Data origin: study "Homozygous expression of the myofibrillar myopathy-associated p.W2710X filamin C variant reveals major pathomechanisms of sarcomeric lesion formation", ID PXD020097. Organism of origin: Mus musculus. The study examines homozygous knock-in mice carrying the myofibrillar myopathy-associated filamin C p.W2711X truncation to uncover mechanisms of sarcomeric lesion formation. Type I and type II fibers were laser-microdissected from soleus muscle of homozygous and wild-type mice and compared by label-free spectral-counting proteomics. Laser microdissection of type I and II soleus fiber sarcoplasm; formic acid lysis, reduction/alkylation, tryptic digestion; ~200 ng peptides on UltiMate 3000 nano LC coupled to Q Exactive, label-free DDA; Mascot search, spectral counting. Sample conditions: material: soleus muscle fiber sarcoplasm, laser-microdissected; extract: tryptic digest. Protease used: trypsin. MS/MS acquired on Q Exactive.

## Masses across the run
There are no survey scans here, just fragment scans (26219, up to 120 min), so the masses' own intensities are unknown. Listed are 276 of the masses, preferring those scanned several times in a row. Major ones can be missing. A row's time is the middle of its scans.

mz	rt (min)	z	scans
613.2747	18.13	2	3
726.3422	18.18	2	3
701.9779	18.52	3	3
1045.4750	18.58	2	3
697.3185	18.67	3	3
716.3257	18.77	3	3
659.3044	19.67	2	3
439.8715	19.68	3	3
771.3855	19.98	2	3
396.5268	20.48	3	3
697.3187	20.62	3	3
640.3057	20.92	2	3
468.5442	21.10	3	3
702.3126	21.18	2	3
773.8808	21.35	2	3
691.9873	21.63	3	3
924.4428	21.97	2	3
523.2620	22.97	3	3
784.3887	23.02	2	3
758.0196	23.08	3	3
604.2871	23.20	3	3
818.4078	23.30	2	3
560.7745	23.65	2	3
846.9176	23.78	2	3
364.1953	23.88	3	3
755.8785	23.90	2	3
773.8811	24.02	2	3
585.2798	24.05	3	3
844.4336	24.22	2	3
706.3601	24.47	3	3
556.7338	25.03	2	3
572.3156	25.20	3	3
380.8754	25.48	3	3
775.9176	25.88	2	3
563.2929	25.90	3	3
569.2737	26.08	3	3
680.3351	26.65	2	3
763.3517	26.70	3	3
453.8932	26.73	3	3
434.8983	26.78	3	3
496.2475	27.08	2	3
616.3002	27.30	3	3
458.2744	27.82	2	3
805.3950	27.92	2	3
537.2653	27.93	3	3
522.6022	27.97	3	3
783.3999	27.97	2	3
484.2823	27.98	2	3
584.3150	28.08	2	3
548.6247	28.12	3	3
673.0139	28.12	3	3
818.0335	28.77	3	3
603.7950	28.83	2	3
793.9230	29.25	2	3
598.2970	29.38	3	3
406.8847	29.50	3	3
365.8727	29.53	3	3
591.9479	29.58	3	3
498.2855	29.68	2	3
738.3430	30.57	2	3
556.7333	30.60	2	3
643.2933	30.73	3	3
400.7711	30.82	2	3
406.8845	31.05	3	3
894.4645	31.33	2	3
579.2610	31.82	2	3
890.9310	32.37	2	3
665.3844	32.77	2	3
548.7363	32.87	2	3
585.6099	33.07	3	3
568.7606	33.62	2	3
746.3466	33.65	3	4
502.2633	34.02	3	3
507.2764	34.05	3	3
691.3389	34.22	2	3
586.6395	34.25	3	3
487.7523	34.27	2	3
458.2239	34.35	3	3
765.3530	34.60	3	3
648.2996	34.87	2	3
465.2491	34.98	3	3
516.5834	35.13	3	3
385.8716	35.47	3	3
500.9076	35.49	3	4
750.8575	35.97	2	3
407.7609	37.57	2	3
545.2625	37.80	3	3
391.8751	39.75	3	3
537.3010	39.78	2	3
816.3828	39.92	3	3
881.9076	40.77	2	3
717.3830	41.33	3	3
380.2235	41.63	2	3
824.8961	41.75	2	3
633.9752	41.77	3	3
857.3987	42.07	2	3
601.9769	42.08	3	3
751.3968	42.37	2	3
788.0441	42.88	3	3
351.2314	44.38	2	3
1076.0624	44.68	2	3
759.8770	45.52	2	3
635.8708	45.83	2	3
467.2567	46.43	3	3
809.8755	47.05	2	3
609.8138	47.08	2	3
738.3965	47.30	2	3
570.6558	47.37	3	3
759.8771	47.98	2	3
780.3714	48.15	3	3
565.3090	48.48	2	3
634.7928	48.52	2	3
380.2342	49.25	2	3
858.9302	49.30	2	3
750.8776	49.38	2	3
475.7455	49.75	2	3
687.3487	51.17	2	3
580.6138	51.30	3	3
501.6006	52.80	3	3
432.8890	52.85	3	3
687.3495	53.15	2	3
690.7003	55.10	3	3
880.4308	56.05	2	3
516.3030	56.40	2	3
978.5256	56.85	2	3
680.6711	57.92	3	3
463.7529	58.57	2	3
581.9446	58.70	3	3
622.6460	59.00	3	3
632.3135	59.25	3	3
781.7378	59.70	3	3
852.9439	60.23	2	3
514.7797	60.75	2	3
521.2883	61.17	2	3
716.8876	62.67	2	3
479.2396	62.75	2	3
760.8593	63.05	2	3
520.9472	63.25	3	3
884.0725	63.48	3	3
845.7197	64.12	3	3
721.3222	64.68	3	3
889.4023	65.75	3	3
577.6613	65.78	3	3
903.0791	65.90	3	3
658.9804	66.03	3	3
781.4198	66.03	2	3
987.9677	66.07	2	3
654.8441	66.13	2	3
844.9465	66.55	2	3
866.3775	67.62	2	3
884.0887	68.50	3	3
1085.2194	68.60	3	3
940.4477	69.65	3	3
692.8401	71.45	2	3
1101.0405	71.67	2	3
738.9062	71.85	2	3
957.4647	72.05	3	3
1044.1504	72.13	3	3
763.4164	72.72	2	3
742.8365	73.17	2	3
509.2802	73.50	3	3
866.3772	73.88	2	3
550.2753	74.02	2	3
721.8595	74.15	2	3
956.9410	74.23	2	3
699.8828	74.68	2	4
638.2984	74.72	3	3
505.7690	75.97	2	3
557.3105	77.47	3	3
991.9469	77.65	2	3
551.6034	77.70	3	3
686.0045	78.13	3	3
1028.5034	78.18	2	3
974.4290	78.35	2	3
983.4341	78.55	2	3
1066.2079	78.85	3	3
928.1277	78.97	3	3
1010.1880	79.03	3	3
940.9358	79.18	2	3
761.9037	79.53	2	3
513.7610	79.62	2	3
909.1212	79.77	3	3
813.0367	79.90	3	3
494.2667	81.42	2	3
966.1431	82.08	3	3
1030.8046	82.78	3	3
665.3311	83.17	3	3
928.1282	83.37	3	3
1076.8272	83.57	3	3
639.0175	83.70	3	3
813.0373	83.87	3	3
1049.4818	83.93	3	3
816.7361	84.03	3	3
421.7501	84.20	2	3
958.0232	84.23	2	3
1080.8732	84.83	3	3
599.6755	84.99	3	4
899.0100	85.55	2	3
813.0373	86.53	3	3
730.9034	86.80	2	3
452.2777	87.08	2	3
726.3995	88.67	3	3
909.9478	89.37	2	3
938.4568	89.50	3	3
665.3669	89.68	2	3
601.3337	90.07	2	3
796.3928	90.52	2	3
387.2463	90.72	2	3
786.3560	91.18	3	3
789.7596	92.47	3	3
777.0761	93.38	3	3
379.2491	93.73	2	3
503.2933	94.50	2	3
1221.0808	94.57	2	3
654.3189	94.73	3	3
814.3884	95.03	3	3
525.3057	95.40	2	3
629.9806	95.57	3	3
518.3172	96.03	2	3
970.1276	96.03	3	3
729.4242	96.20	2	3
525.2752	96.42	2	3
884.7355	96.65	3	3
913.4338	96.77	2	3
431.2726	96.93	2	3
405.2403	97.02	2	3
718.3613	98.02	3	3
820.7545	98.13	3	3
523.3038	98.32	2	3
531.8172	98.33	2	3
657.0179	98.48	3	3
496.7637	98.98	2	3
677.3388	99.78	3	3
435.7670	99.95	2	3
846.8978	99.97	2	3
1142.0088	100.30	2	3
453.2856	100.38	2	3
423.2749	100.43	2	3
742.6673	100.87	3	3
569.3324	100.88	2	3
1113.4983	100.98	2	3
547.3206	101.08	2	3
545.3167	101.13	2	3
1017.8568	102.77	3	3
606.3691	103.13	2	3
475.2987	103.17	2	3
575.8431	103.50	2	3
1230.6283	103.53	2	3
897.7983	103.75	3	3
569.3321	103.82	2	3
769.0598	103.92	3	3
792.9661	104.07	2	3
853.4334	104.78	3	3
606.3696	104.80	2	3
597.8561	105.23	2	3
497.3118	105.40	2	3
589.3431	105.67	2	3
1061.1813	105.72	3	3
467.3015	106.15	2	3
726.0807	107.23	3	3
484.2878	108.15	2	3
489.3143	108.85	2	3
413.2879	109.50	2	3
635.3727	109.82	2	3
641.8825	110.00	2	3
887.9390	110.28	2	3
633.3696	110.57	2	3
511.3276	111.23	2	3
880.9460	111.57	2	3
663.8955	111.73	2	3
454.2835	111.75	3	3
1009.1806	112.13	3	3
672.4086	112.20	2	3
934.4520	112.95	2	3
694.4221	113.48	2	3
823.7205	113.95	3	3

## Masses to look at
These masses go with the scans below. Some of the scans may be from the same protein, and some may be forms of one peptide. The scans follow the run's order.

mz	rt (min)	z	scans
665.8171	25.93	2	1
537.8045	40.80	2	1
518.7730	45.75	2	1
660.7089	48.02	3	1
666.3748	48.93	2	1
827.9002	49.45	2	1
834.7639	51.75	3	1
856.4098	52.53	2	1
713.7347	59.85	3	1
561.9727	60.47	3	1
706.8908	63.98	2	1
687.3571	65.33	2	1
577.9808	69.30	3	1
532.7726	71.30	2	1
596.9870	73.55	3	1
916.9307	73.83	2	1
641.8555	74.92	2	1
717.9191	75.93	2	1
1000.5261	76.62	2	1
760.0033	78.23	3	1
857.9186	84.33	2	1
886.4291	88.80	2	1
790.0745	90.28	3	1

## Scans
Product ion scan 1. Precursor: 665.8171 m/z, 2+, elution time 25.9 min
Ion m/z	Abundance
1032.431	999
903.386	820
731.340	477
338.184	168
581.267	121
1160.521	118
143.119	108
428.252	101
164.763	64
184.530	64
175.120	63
Match: GLKEGDTYEYR
Estimated confidence: confident
Protein: Titin (Ttn, A2ASS6)
What each peak is: 143.119 a2; 175.120 y1; 338.184 y2; 428.252 b4; 731.340 y5; 903.386 y7; 1032.431 y8; 1160.521 y9

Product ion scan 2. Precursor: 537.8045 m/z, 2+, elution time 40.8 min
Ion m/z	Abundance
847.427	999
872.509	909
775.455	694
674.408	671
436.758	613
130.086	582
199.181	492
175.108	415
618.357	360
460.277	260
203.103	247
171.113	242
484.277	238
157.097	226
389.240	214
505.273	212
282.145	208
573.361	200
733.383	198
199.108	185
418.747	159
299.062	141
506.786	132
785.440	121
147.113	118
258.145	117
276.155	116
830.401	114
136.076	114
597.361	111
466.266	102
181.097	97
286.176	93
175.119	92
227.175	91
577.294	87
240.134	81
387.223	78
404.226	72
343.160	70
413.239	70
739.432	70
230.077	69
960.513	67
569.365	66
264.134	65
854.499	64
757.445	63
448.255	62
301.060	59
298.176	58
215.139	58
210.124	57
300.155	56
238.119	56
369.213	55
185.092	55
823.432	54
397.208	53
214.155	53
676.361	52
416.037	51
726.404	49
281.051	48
Match: TTPTTLALEK
Estimated confidence: confident
Protein: Titin (Ttn, A2ASS6)
What each peak is: 130.086 y1-NH3; 147.113 y1; 171.113 internal-TP-CO; 175.108 a2; 181.097 internal-TP-H2O; 185.092 b2-H2O; 199.108 internal-TP; 203.103 b2; 215.139 internal-TL; 258.145 y2-H2O; 276.155 y2; 282.145 b3-H2O; 286.176 internal-TLA; 300.155 b3; 387.223 internal-TTLA; 389.240 y3; 413.239 internal-PTTL; 436.758 y8²⁺; 460.277 y4; 484.277 internal-PTTLA; 573.361 y5; 597.361 internal-PTTLAL; 674.408 y6; 757.445 y7-H2O; 775.455 y7; 854.499 y8-H2O; 872.509 y8
Probable co-eluting peptide: LINDLTTQR, 2+, precursor 537.30. Ions: 175.119 y1; 227.175 b2; 404.226 y3; 505.273 y4; 618.357 y5; 733.383 y6; 847.427 y7; 960.513 y8

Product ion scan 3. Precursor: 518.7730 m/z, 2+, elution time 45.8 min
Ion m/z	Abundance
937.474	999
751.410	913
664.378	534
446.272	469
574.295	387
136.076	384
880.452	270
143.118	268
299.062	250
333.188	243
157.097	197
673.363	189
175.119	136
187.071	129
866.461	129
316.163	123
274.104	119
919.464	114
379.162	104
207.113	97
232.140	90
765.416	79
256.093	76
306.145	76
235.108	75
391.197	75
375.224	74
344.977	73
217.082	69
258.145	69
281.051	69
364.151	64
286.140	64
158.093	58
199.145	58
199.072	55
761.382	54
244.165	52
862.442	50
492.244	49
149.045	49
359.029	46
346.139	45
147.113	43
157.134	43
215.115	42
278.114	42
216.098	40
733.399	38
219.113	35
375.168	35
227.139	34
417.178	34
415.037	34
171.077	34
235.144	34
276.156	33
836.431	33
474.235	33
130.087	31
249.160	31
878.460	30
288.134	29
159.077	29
Match: VGESFALTGR
Estimated confidence: confident
Protein: Titin (Ttn, A2ASS6)
What each peak is: 157.097 b2; 158.093 y1-NH3; 159.077 internal-TG; 175.119 y1; 187.071 internal-GE; 199.072 internal-ES-H2O; 207.113 internal-SF-CO; 215.115 y2-NH3; 217.082 internal-ES; 219.113 internal-FA; 232.140 y2; 235.108 internal-SF; 256.093 internal-GES-H2O; 258.145 a3; 274.104 internal-GES; 286.140 b3; 288.134 internal-SFA-H2O; 306.145 internal-SFA; 316.163 y3-NH3; 333.188 y3; 346.139 internal-ESF-H2O; 364.151 internal-ESF; 446.272 y4; 664.378 y6; 733.399 y7-H2O; 751.410 y7; 880.452 y8; 919.464 y9-H2O; 937.474 y9

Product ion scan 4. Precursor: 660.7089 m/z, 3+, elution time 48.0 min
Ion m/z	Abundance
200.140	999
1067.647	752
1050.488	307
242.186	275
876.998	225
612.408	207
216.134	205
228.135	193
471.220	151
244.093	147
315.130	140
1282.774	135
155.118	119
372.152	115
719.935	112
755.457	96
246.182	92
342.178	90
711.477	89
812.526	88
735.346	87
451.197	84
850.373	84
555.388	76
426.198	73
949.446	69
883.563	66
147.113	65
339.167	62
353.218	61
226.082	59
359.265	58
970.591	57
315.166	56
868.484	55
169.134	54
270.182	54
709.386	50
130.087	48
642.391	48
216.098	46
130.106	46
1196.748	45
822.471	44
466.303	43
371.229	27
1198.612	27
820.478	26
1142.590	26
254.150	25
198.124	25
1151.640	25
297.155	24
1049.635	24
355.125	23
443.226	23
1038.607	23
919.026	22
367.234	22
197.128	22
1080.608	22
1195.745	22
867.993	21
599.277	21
Match: (cam)-AVNEAGVSKPSATVGPVIVK
Estimated confidence: leaning
Protein: Titin (Ttn, A2ASS6), if the peptide is right
What each peak is: 130.087 y1-NH3; 147.113 y1; 169.134 internal-PV-CO; 197.128 internal-PV; 198.124 internal-SK-H2O; 200.140 a2; 216.098 internal-NE-CO; 216.134 internal-SK; 226.082 internal-NE-H2O; 228.135 b2; 244.093 internal-NE; 246.182 y2; 254.150 internal-VGP; 315.130 internal-NEA; 315.166 internal-AGVS; 342.178 b3; 353.218 internal-VGPV; 359.265 y3; 367.234 internal-GPVI; 372.152 internal-NEAG; 443.226 a4; 471.220 b4; 555.388 y5; 599.277 b6; 612.408 y6; 711.477 y7; 719.935 y15²⁺; 755.457 y16²⁺; 812.526 y8; 867.993 y18-H2O²⁺; 868.484 y18-NH3²⁺; 876.998 y18²⁺; 883.563 y9; 970.591 y10; 1049.635 y11-H2O; 1067.647 y11; 1195.745 y12; 1282.774 y13

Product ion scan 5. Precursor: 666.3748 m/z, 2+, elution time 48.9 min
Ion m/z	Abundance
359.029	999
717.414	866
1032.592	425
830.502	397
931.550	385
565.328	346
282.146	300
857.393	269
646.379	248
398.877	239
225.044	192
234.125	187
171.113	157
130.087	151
Match: TTPTTLALEKTK(fo)
Estimated confidence: tentative
Other contenders: TTPTTLALEK(fo)TK (tentative)
Positional isomers that this scan does not fully resolve.
Protein: Titin (Ttn, A2ASS6)
What each peak is (top candidate): 282.146 b3-H2O; 565.328 y10²⁺; 646.379 y5; 717.414 y6; 830.502 y7; 931.550 y8; 1032.592 y9

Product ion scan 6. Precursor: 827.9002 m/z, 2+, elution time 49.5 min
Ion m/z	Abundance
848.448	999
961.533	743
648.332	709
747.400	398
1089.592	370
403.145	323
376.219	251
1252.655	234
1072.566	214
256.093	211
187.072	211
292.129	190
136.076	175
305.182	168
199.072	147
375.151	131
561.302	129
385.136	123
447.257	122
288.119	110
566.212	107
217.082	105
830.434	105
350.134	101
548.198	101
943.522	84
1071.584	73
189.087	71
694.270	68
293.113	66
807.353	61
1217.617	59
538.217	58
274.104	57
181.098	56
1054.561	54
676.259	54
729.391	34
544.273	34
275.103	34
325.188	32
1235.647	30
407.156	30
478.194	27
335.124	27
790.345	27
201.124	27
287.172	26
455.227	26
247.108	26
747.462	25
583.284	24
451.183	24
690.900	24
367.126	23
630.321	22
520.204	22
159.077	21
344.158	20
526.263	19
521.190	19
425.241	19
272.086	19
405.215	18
Match: DTGEYQLTVSNAAGTK
Estimated confidence: confident
Protein: Titin (Ttn, A2ASS6)
What each peak is: 136.076 immonium Y; 159.077 internal-TG; 187.072 internal-GE; 189.087 a2; 199.072 b2-H2O; 201.124 internal-TV; 217.082 b2; 256.093 b3-H2O; 274.104 b3; 275.103 internal-EY-H2O; 287.172 y3-H2O; 288.119 internal-TGE; 292.129 internal-YQ; 293.113 internal-EY; 305.182 y3; 344.158 internal-SNAA; 350.134 internal-GEY; 375.151 a4; 376.219 y4; 385.136 b4-H2O; 403.145 b4; 405.215 internal-YQL; 447.257 y5; 451.183 internal-TGEY; 478.194 internal-GEYQ; 538.217 a5; 544.273 y6-NH3; 548.198 b5-H2O; 561.302 y6; 566.212 b5; 630.321 y7-H2O; 648.332 y7; 676.259 b6-H2O; 694.270 b6; 729.391 y8-H2O; 747.400 y8; 807.353 b7; 830.434 y9-H2O; 848.448 y9; 943.522 y10-H2O; 961.533 y10; 1071.584 y11-H2O; 1072.566 y11-NH3; 1089.592 y11; 1252.655 y12

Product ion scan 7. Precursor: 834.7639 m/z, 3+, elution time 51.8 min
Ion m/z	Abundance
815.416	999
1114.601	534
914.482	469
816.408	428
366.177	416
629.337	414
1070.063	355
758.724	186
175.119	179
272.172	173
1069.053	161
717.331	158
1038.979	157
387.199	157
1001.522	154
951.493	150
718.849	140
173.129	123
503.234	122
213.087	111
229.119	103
Match: DLHHVDVDKTEVSLVWNKPDR
Estimated confidence: confident
Protein: Titin (Ttn, A2ASS6)
What each peak is: 175.119 y1; 213.087 internal-PD; 229.119 b2; 366.177 b3; 387.199 y3; 503.234 b4; 629.337 y5; 717.331 b6; 758.724 y19³⁺; 815.416 y6; 816.408 b7; 914.482 y7; 1069.053 y18²⁺; 1114.601 y9

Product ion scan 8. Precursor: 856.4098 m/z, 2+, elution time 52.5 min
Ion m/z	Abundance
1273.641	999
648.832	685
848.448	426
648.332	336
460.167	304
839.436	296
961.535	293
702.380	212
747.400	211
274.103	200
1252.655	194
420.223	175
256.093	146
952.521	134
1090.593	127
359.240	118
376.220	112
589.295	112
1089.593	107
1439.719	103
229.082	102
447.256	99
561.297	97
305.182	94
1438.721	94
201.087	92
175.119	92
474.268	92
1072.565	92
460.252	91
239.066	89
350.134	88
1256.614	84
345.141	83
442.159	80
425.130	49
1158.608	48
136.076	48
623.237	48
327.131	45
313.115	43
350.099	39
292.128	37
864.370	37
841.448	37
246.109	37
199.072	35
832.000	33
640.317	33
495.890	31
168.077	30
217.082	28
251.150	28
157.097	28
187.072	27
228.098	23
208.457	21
Match: (cam)-DTGEYQLTVSNAAGTK
Estimated confidence: tentative
Other contenders: DTGE(cam)YQLTVSNAAGTK (doubtful); D(cam)TGEYQLTVSNAAGTK (doubtful)
Positional isomers that this scan does not fully resolve.
Protein: Titin (Ttn, A2ASS6), if the peptide is right
What each peak is (top candidate): 136.076 immonium Y; 187.072 internal-GE; 246.109 a2; 256.093 b2-H2O; 274.103 b2; 292.128 internal-YQ; 305.182 y3; 313.115 b3-H2O; 350.134 internal-GEY; 376.220 y4; 442.159 b4-H2O; 447.256 y5; 460.167 b4; 561.297 y6; 623.237 b5; 648.332 y7; 747.400 y8; 848.448 y9; 864.370 b7; 961.535 y10; 1072.565 y11-NH3; 1089.593 y11; 1090.593 y11+i; 1252.655 y12; 1438.721 y14; 1439.719 y14+i

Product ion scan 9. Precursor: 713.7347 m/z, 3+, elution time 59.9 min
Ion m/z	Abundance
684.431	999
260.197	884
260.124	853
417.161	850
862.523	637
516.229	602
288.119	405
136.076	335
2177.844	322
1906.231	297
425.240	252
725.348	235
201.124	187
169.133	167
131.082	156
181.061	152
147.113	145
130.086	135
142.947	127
Match: (cam)-TEEVVVKEDLQKPVLDLK
Estimated confidence: tentative
Protein: Titin (Ttn, A2ASS6), if the peptide is right
What each peak is: 130.086 y1-NH3; 131.082 a1; 147.113 y1; 260.124 a2; 260.197 y2; 288.119 b2; 417.161 b3; 425.240 internal-PVLD; 516.229 b4; 684.431 y6

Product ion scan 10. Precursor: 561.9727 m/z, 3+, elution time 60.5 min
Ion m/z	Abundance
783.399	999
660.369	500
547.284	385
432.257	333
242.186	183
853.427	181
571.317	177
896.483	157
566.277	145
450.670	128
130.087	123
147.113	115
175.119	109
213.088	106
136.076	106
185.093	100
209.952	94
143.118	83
Match: DRIVSPDLQLDASVR
Estimated confidence: confident
Protein: Titin (Ttn, A2ASS6)
What each peak is: 175.119 y1; 185.093 internal-SP; 213.088 internal-PD; 432.257 y4; 547.284 y5; 571.317 b5; 660.369 y6; 783.399 b7; 896.483 b8

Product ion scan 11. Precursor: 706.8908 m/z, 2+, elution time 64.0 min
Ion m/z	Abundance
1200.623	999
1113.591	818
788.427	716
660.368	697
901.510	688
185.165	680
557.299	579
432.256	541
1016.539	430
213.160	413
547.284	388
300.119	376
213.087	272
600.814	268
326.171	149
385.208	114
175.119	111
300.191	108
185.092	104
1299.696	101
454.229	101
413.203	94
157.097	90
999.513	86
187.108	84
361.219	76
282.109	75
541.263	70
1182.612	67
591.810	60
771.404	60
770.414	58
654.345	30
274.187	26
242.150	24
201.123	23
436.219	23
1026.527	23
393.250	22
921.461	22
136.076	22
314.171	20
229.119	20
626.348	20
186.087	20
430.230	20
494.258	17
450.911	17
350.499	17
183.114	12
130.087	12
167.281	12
Compared with scan 10, this peptide measures about 271.13 Da lighter. The peaks in common include scan 10's y1, y4, y5 and y6. Moved by the same mass: that scan's b5 to 300.191 (b3 here).
Match: IVSPDLQLDASVR
Estimated confidence: confident
Protein: Titin (Ttn, A2ASS6)
What each peak is: 157.097 internal-SP-CO; 175.119 y1; 185.092 internal-SP; 185.165 a2; 187.108 internal-VS; 201.123 internal-DL-CO; 213.087 internal-PD; 213.160 b2; 229.119 internal-DL; 242.150 internal-LQ; 274.187 y2; 282.109 internal-SPD-H2O; 300.119 internal-SPD; 300.191 b3; 326.171 internal-PDL; 361.219 y3; 413.203 internal-SPDL; 432.256 y4; 454.229 internal-PDLQ; 494.258 b5-H2O; 547.284 y5; 557.299 y10²⁺; 591.810 y11-H2O²⁺; 600.814 y11²⁺; 660.368 y6; 770.414 y7-H2O; 771.404 y7-NH3; 788.427 y7; 901.510 y8; 999.513 y9-NH3; 1016.539 y9; 1113.591 y10; 1182.612 y11-H2O; 1200.623 y11; 1299.696 y12

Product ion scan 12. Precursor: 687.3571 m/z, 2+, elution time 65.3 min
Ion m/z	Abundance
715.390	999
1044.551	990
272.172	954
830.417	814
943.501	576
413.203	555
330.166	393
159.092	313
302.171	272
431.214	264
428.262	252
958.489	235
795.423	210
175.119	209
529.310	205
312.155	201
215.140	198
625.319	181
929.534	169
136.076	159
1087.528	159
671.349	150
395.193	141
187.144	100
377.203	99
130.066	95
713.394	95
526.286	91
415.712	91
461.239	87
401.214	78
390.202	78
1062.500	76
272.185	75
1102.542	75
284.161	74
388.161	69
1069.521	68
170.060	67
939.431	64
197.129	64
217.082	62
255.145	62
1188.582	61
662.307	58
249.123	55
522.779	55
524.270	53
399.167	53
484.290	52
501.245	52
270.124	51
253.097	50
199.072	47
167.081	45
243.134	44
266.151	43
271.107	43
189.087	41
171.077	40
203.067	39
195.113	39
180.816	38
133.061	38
Match: (fo)-STITLDWKEPR
Estimated confidence: fairly confident
Protein: Titin (Ttn, A2ASS6)
What each peak is: 159.092 immonium W; 175.119 y1; 187.144 internal-TI-CO; 189.087 a2; 197.129 internal-TI-H2O; 199.072 b2-H2O; 215.140 internal-TI; 217.082 b2; 255.145 y2-NH3; 272.172 y2; 302.171 a3; 312.155 b3-H2O; 330.166 b3; 401.214 y3; 413.203 b4-H2O; 415.712 y6²⁺; 431.214 b4; 522.779 y8²⁺; 526.286 b5-H2O; 529.310 y4; 715.390 y5; 830.417 y6; 943.501 y7; 1044.551 y8; 1102.542 b9

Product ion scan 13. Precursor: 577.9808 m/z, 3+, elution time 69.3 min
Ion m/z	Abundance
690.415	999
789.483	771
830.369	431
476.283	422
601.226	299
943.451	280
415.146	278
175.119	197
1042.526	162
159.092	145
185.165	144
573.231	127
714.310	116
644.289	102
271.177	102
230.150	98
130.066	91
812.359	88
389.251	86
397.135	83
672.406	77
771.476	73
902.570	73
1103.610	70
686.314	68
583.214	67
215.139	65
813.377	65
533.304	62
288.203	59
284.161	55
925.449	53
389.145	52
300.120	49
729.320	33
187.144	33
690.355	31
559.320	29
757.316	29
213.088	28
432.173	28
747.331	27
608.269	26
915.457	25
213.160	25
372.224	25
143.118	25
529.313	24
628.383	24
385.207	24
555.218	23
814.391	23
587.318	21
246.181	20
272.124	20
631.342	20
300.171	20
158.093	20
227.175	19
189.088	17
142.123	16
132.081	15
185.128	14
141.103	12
Match: TKPDSDWIVITSTLR
Estimated confidence: confident
Protein: Titin (Ttn, A2ASS6)
What each peak is: 158.093 y1-NH3; 159.092 immonium W; 175.119 y1; 185.165 internal-IV-CO; 187.144 internal-IT-CO; 189.088 internal-TS; 213.088 internal-PD; 213.160 internal-IV; 215.139 internal-IT; 230.150 b2; 271.177 y2-NH3; 288.203 y2; 300.120 internal-PDS; 300.171 internal-WI; 372.224 y3-NH3; 389.145 internal-SDW; 389.251 y3; 415.146 internal-PDSD; 476.283 y4; 559.320 y5-H2O; 601.226 internal-PDSDW; 644.289 b6; 672.406 y6-H2O; 690.415 y6; 714.310 internal-PDSDWI; 771.476 y7-H2O; 789.483 y7; 812.359 b7-H2O; 830.369 b7; 902.570 y8; 915.457 a8; 925.449 b8-H2O; 943.451 b8; 1042.526 b9

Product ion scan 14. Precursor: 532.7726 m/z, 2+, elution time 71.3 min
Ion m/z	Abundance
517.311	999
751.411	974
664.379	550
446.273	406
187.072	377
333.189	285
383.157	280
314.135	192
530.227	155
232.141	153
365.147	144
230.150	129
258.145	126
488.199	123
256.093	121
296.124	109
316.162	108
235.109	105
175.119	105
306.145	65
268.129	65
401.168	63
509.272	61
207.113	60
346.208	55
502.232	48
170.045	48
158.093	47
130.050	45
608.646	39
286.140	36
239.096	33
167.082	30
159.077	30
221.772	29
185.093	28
Against scan 3, this peptide measures about 28.00 Da heavier. Shared peaks include that scan's y1, y2, y3, y4, y6 and y7. Moved by the same mass: scan 3's b2 to 185.093, b3 to 314.135.
Match: (fo)-VGESFALTGR
Estimated confidence: fairly confident
Protein: Titin (Ttn, A2ASS6)
What each peak is: 158.093 y1-NH3; 159.077 internal-TG; 167.082 b2-H2O; 175.119 y1; 185.093 b2; 187.072 internal-GE; 207.113 internal-SF-CO; 232.141 y2; 235.109 internal-SF; 286.140 a3; 296.124 b3-H2O; 306.145 internal-SFA; 314.135 b3; 316.162 y3-NH3; 333.189 y3; 383.157 b4-H2O; 401.168 b4; 446.273 y4; 517.311 y5; 530.227 b5-H2O; 664.379 y6; 751.411 y7

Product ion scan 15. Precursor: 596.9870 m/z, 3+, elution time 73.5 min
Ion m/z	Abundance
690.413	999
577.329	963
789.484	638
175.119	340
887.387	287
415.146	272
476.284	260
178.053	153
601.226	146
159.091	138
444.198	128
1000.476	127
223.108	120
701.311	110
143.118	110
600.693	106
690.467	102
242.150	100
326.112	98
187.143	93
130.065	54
Match: (cam)-TKPDSDWIVITSTLR
Estimated confidence: tentative
Other contenders: TK(cam)PDSDWIVITSTLR (doubtful); TKPDSD(cam)WIVITSTLR (doubtful); TKPD(cam)SDWIVITSTLR (doubtful)
Positional isomers that this scan does not fully resolve.
Protein: Titin (Ttn, A2ASS6), if the peptide is right
What each peak is (top candidate): 159.091 immonium W; 175.119 y1; 415.146 internal-PDSD; 444.198 b7²⁺; 476.284 y4; 577.329 y5; 601.226 internal-PDSDW; 690.413 y6; 701.311 b6; 789.484 y7; 887.387 b7; 1000.476 b8

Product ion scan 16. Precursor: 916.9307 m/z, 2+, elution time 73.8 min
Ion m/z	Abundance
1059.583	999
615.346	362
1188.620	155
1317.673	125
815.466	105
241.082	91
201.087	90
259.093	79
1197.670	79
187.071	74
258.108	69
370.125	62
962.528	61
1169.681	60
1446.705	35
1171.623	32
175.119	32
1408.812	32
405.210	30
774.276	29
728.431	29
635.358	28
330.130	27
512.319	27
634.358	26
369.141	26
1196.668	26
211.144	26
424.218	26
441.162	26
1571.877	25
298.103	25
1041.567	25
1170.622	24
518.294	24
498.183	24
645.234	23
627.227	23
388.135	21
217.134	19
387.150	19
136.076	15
Match: GEAEEEEPFSLPLTER
Estimated confidence: confident
Protein: Titin (Ttn, A2ASS6)
What each peak is: 175.119 y1; 187.071 b2; 201.087 internal-EA; 211.144 internal-LP; 241.082 internal-EE-H2O; 258.108 b3; 259.093 internal-EE; 330.130 internal-EAE; 369.141 b4-H2O; 370.125 internal-EEE-H2O; 387.150 b4; 388.135 internal-EEE; 405.210 y3; 498.183 b5-H2O; 518.294 y4; 615.346 y5; 627.227 b6-H2O; 645.234 b6; 728.431 y6; 774.276 b7; 815.466 y7; 962.528 y8; 1041.567 y9-H2O; 1059.583 y9; 1170.622 y10-H2O; 1171.623 y10-H2O+i; 1188.620 y10; 1317.673 y11; 1446.705 y12

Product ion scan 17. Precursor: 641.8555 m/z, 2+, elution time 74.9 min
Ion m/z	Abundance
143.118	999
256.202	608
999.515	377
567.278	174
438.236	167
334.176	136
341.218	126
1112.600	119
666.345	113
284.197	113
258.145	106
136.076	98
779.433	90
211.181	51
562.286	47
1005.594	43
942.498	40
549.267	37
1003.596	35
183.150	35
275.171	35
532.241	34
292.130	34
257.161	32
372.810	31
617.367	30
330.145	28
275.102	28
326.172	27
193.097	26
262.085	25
Match: (cam)-ILGYIVEYQK
Estimated confidence: fairly confident
Protein: Titin (Ttn, A2ASS6)
What each peak is: 136.076 immonium Y; 143.118 a1; 256.202 a2; 257.161 y2-H2O; 258.145 y2-NH3; 275.171 y2; 284.197 b2; 292.130 internal-YQ; 334.176 internal-LGY; 341.218 b3; 438.236 y3; 549.267 y4-H2O; 567.278 y4; 617.367 b5; 666.345 y5; 779.433 y6; 942.498 y7; 999.515 y8; 1112.600 y9

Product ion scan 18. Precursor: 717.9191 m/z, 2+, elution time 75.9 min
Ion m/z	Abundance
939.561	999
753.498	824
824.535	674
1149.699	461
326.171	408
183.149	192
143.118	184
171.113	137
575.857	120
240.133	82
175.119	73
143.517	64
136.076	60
Match: AVDPIDAPK(fo)VILR
Estimated confidence: fairly confident
Protein: Titin (Ttn, A2ASS6)
What each peak is: 143.118 a2; 171.113 b2; 175.119 y1; 326.171 internal-DPI; 753.498 y6; 824.535 y7; 939.561 y8; 1149.699 y10

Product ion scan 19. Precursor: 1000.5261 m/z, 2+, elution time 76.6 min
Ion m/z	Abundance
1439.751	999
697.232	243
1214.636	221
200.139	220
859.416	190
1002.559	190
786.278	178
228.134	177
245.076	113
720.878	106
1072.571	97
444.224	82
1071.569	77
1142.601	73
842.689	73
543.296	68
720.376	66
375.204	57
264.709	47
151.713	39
Match: unknown

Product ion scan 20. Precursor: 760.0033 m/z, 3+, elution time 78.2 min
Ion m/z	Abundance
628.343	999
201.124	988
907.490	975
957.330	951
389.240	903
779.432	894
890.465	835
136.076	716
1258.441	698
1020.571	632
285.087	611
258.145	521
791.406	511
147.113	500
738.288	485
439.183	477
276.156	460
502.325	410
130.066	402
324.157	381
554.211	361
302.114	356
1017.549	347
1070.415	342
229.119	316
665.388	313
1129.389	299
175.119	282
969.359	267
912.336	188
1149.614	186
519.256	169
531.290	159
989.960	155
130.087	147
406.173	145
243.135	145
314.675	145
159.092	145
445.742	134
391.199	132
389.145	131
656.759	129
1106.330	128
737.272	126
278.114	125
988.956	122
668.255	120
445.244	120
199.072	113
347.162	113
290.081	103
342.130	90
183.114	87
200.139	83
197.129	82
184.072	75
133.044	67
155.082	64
Match: WDPPEDDGGC(cam)EIQNYILEK
Estimated confidence: confident
Protein: Titin (Ttn, A2ASS6)
What each peak is: 130.066 y2-NH3²⁺; 130.087 y1-NH3; 133.044 immonium C(cam); 136.076 immonium Y; 147.113 y1; 159.092 immonium W; 243.135 internal-EI; 258.145 y2-H2O; 276.156 y2; 278.114 internal-NY; 290.081 internal-C(cam)E; 302.114 b2; 324.157 internal-PPE; 342.130 internal-PED; 389.240 y3; 391.199 internal-NYI; 406.173 internal-QNY; 439.183 internal-DPPE; 445.244 y7-H2O²⁺; 445.742 y7-H2O²⁺+i; 502.325 y4; 519.256 internal-IQNY; 554.211 internal-PPEDD; 665.388 y5; 779.432 y6; 890.465 y7-NH3; 907.490 y7; 912.336 b8; 969.359 b9; 988.956 y17²⁺; 1020.571 y8; 1129.389 b10; 1149.614 y9; 1258.441 b11

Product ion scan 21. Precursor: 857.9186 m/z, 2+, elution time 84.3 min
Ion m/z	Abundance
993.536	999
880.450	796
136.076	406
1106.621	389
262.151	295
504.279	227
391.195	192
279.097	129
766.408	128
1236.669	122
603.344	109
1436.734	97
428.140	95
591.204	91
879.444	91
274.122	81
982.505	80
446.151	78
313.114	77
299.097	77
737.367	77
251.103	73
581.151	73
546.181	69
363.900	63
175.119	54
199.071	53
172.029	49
Match: YDGGSEIINYVLESR
Estimated confidence: confident
Protein: Titin (Ttn, A2ASS6)
What each peak is: 136.076 immonium Y; 175.119 y1; 251.103 a2; 262.151 y2; 279.097 b2; 391.195 y3; 504.279 y4; 591.204 b6-H2O; 603.344 y5; 766.408 y6; 880.450 y7; 993.536 y8; 1106.621 y9; 1436.734 y13

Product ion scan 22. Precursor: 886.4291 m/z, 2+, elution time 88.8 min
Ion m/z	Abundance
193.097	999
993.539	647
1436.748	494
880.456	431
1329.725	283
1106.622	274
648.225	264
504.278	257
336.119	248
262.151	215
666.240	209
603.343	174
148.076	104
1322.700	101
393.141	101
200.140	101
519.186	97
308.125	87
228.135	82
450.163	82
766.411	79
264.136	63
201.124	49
Relative to scan 21, this peptide measures about 57.02 Da heavier. Recurring here: that scan's y2, y4, y5, y6, y7, y8, y9 and y13. Shifted by that mass: scan 21's b2 to 336.119.
Match: (cam)-YDGGSEIINYVLESR
Estimated confidence: leaning
Protein: Titin (Ttn, A2ASS6), if the peptide is right
What each peak is: 193.097 a1; 200.140 internal-IN-CO; 228.135 internal-IN; 262.151 y2; 308.125 a2; 336.119 b2; 393.141 b3; 450.163 b4; 504.278 y4; 519.186 b5-H2O; 603.343 y5; 648.225 b6-H2O; 666.240 b6; 766.411 y6; 880.456 y7; 993.539 y8; 1106.622 y9; 1322.700 y11; 1436.748 y13

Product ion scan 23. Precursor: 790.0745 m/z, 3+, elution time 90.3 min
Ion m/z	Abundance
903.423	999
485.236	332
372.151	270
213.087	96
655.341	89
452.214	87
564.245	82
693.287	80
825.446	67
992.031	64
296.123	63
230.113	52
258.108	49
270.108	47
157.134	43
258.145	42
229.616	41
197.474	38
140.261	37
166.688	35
Match: (cam)-AENIIGLGLPDTTIPIEC(cam)QEK
Estimated confidence: tentative
Protein: Titin (Ttn, A2ASS6), if the peptide is right
What each peak is: 213.087 internal-PD; 230.113 a2; 258.108 b2; 258.145 y2-H2O; 372.151 b3; 452.214 y7²⁺; 485.236 b4; 564.245 y4; 655.341 b6; 693.287 y5; 825.446 b8; 903.423 y7

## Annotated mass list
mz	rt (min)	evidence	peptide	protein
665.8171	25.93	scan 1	GLKEGDTYEYR	Ttn
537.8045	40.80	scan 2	TTPTTLALEK	Ttn
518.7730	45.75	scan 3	VGESFALTGR	Ttn
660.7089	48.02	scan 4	(cam)-AVNEAGVSKPSATVGPVIVK (uncertain)	Ttn, if the peptide is right
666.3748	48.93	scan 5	TTPTTLALEKTK(fo) (site uncertain)	Ttn
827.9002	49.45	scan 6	DTGEYQLTVSNAAGTK	Ttn
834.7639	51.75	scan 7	DLHHVDVDKTEVSLVWNKPDR	Ttn
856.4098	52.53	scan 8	(cam)-DTGEYQLTVSNAAGTK (only a guess)	Ttn, if the peptide is right
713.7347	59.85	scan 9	(cam)-TEEVVVKEDLQKPVLDLK (only a guess)	Ttn, if the peptide is right
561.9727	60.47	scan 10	DRIVSPDLQLDASVR	Ttn
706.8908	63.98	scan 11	IVSPDLQLDASVR	Ttn
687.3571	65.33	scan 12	(fo)-STITLDWKEPR	Ttn
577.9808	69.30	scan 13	TKPDSDWIVITSTLR	Ttn
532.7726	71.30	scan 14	(fo)-VGESFALTGR	Ttn
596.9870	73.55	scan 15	(cam)-TKPDSDWIVITSTLR (only a guess)	Ttn, if the peptide is right
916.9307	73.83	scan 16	GEAEEEEPFSLPLTER	Ttn
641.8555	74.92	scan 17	(cam)-ILGYIVEYQK	Ttn
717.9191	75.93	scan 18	AVDPIDAPK(fo)VILR	Ttn
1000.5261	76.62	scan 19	not assigned	-
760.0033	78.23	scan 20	WDPPEDDGGC(cam)EIQNYILEK	Ttn
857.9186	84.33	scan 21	YDGGSEIINYVLESR	Ttn
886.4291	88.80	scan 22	(cam)-YDGGSEIINYVLESR (uncertain)	Ttn, if the peptide is right
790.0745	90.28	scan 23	(cam)-AENIIGLGLPDTTIPIEC(cam)QEK (only a guess)	Ttn, if the peptide is right

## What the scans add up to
- Scans 1, 2, 3, 5, 6, 7, 10, 11, 12, 13, 14, 16, 17, 18, 20 and 21: 15 peptides of Titin (Ttn, A2ASS6). These scans cover residues 16463-16475, 16527-16542, 16633-16647, 17098-17108, 18306-18320, 18531-18545, 18569-18579, 18621-18630, 18658-18669, 18933-18942, 19204-19224, 19366-19381 and 20106-20124 of its 35213 residues. Scans 4, 8, 9, 15, 22 and 23 may belong here too.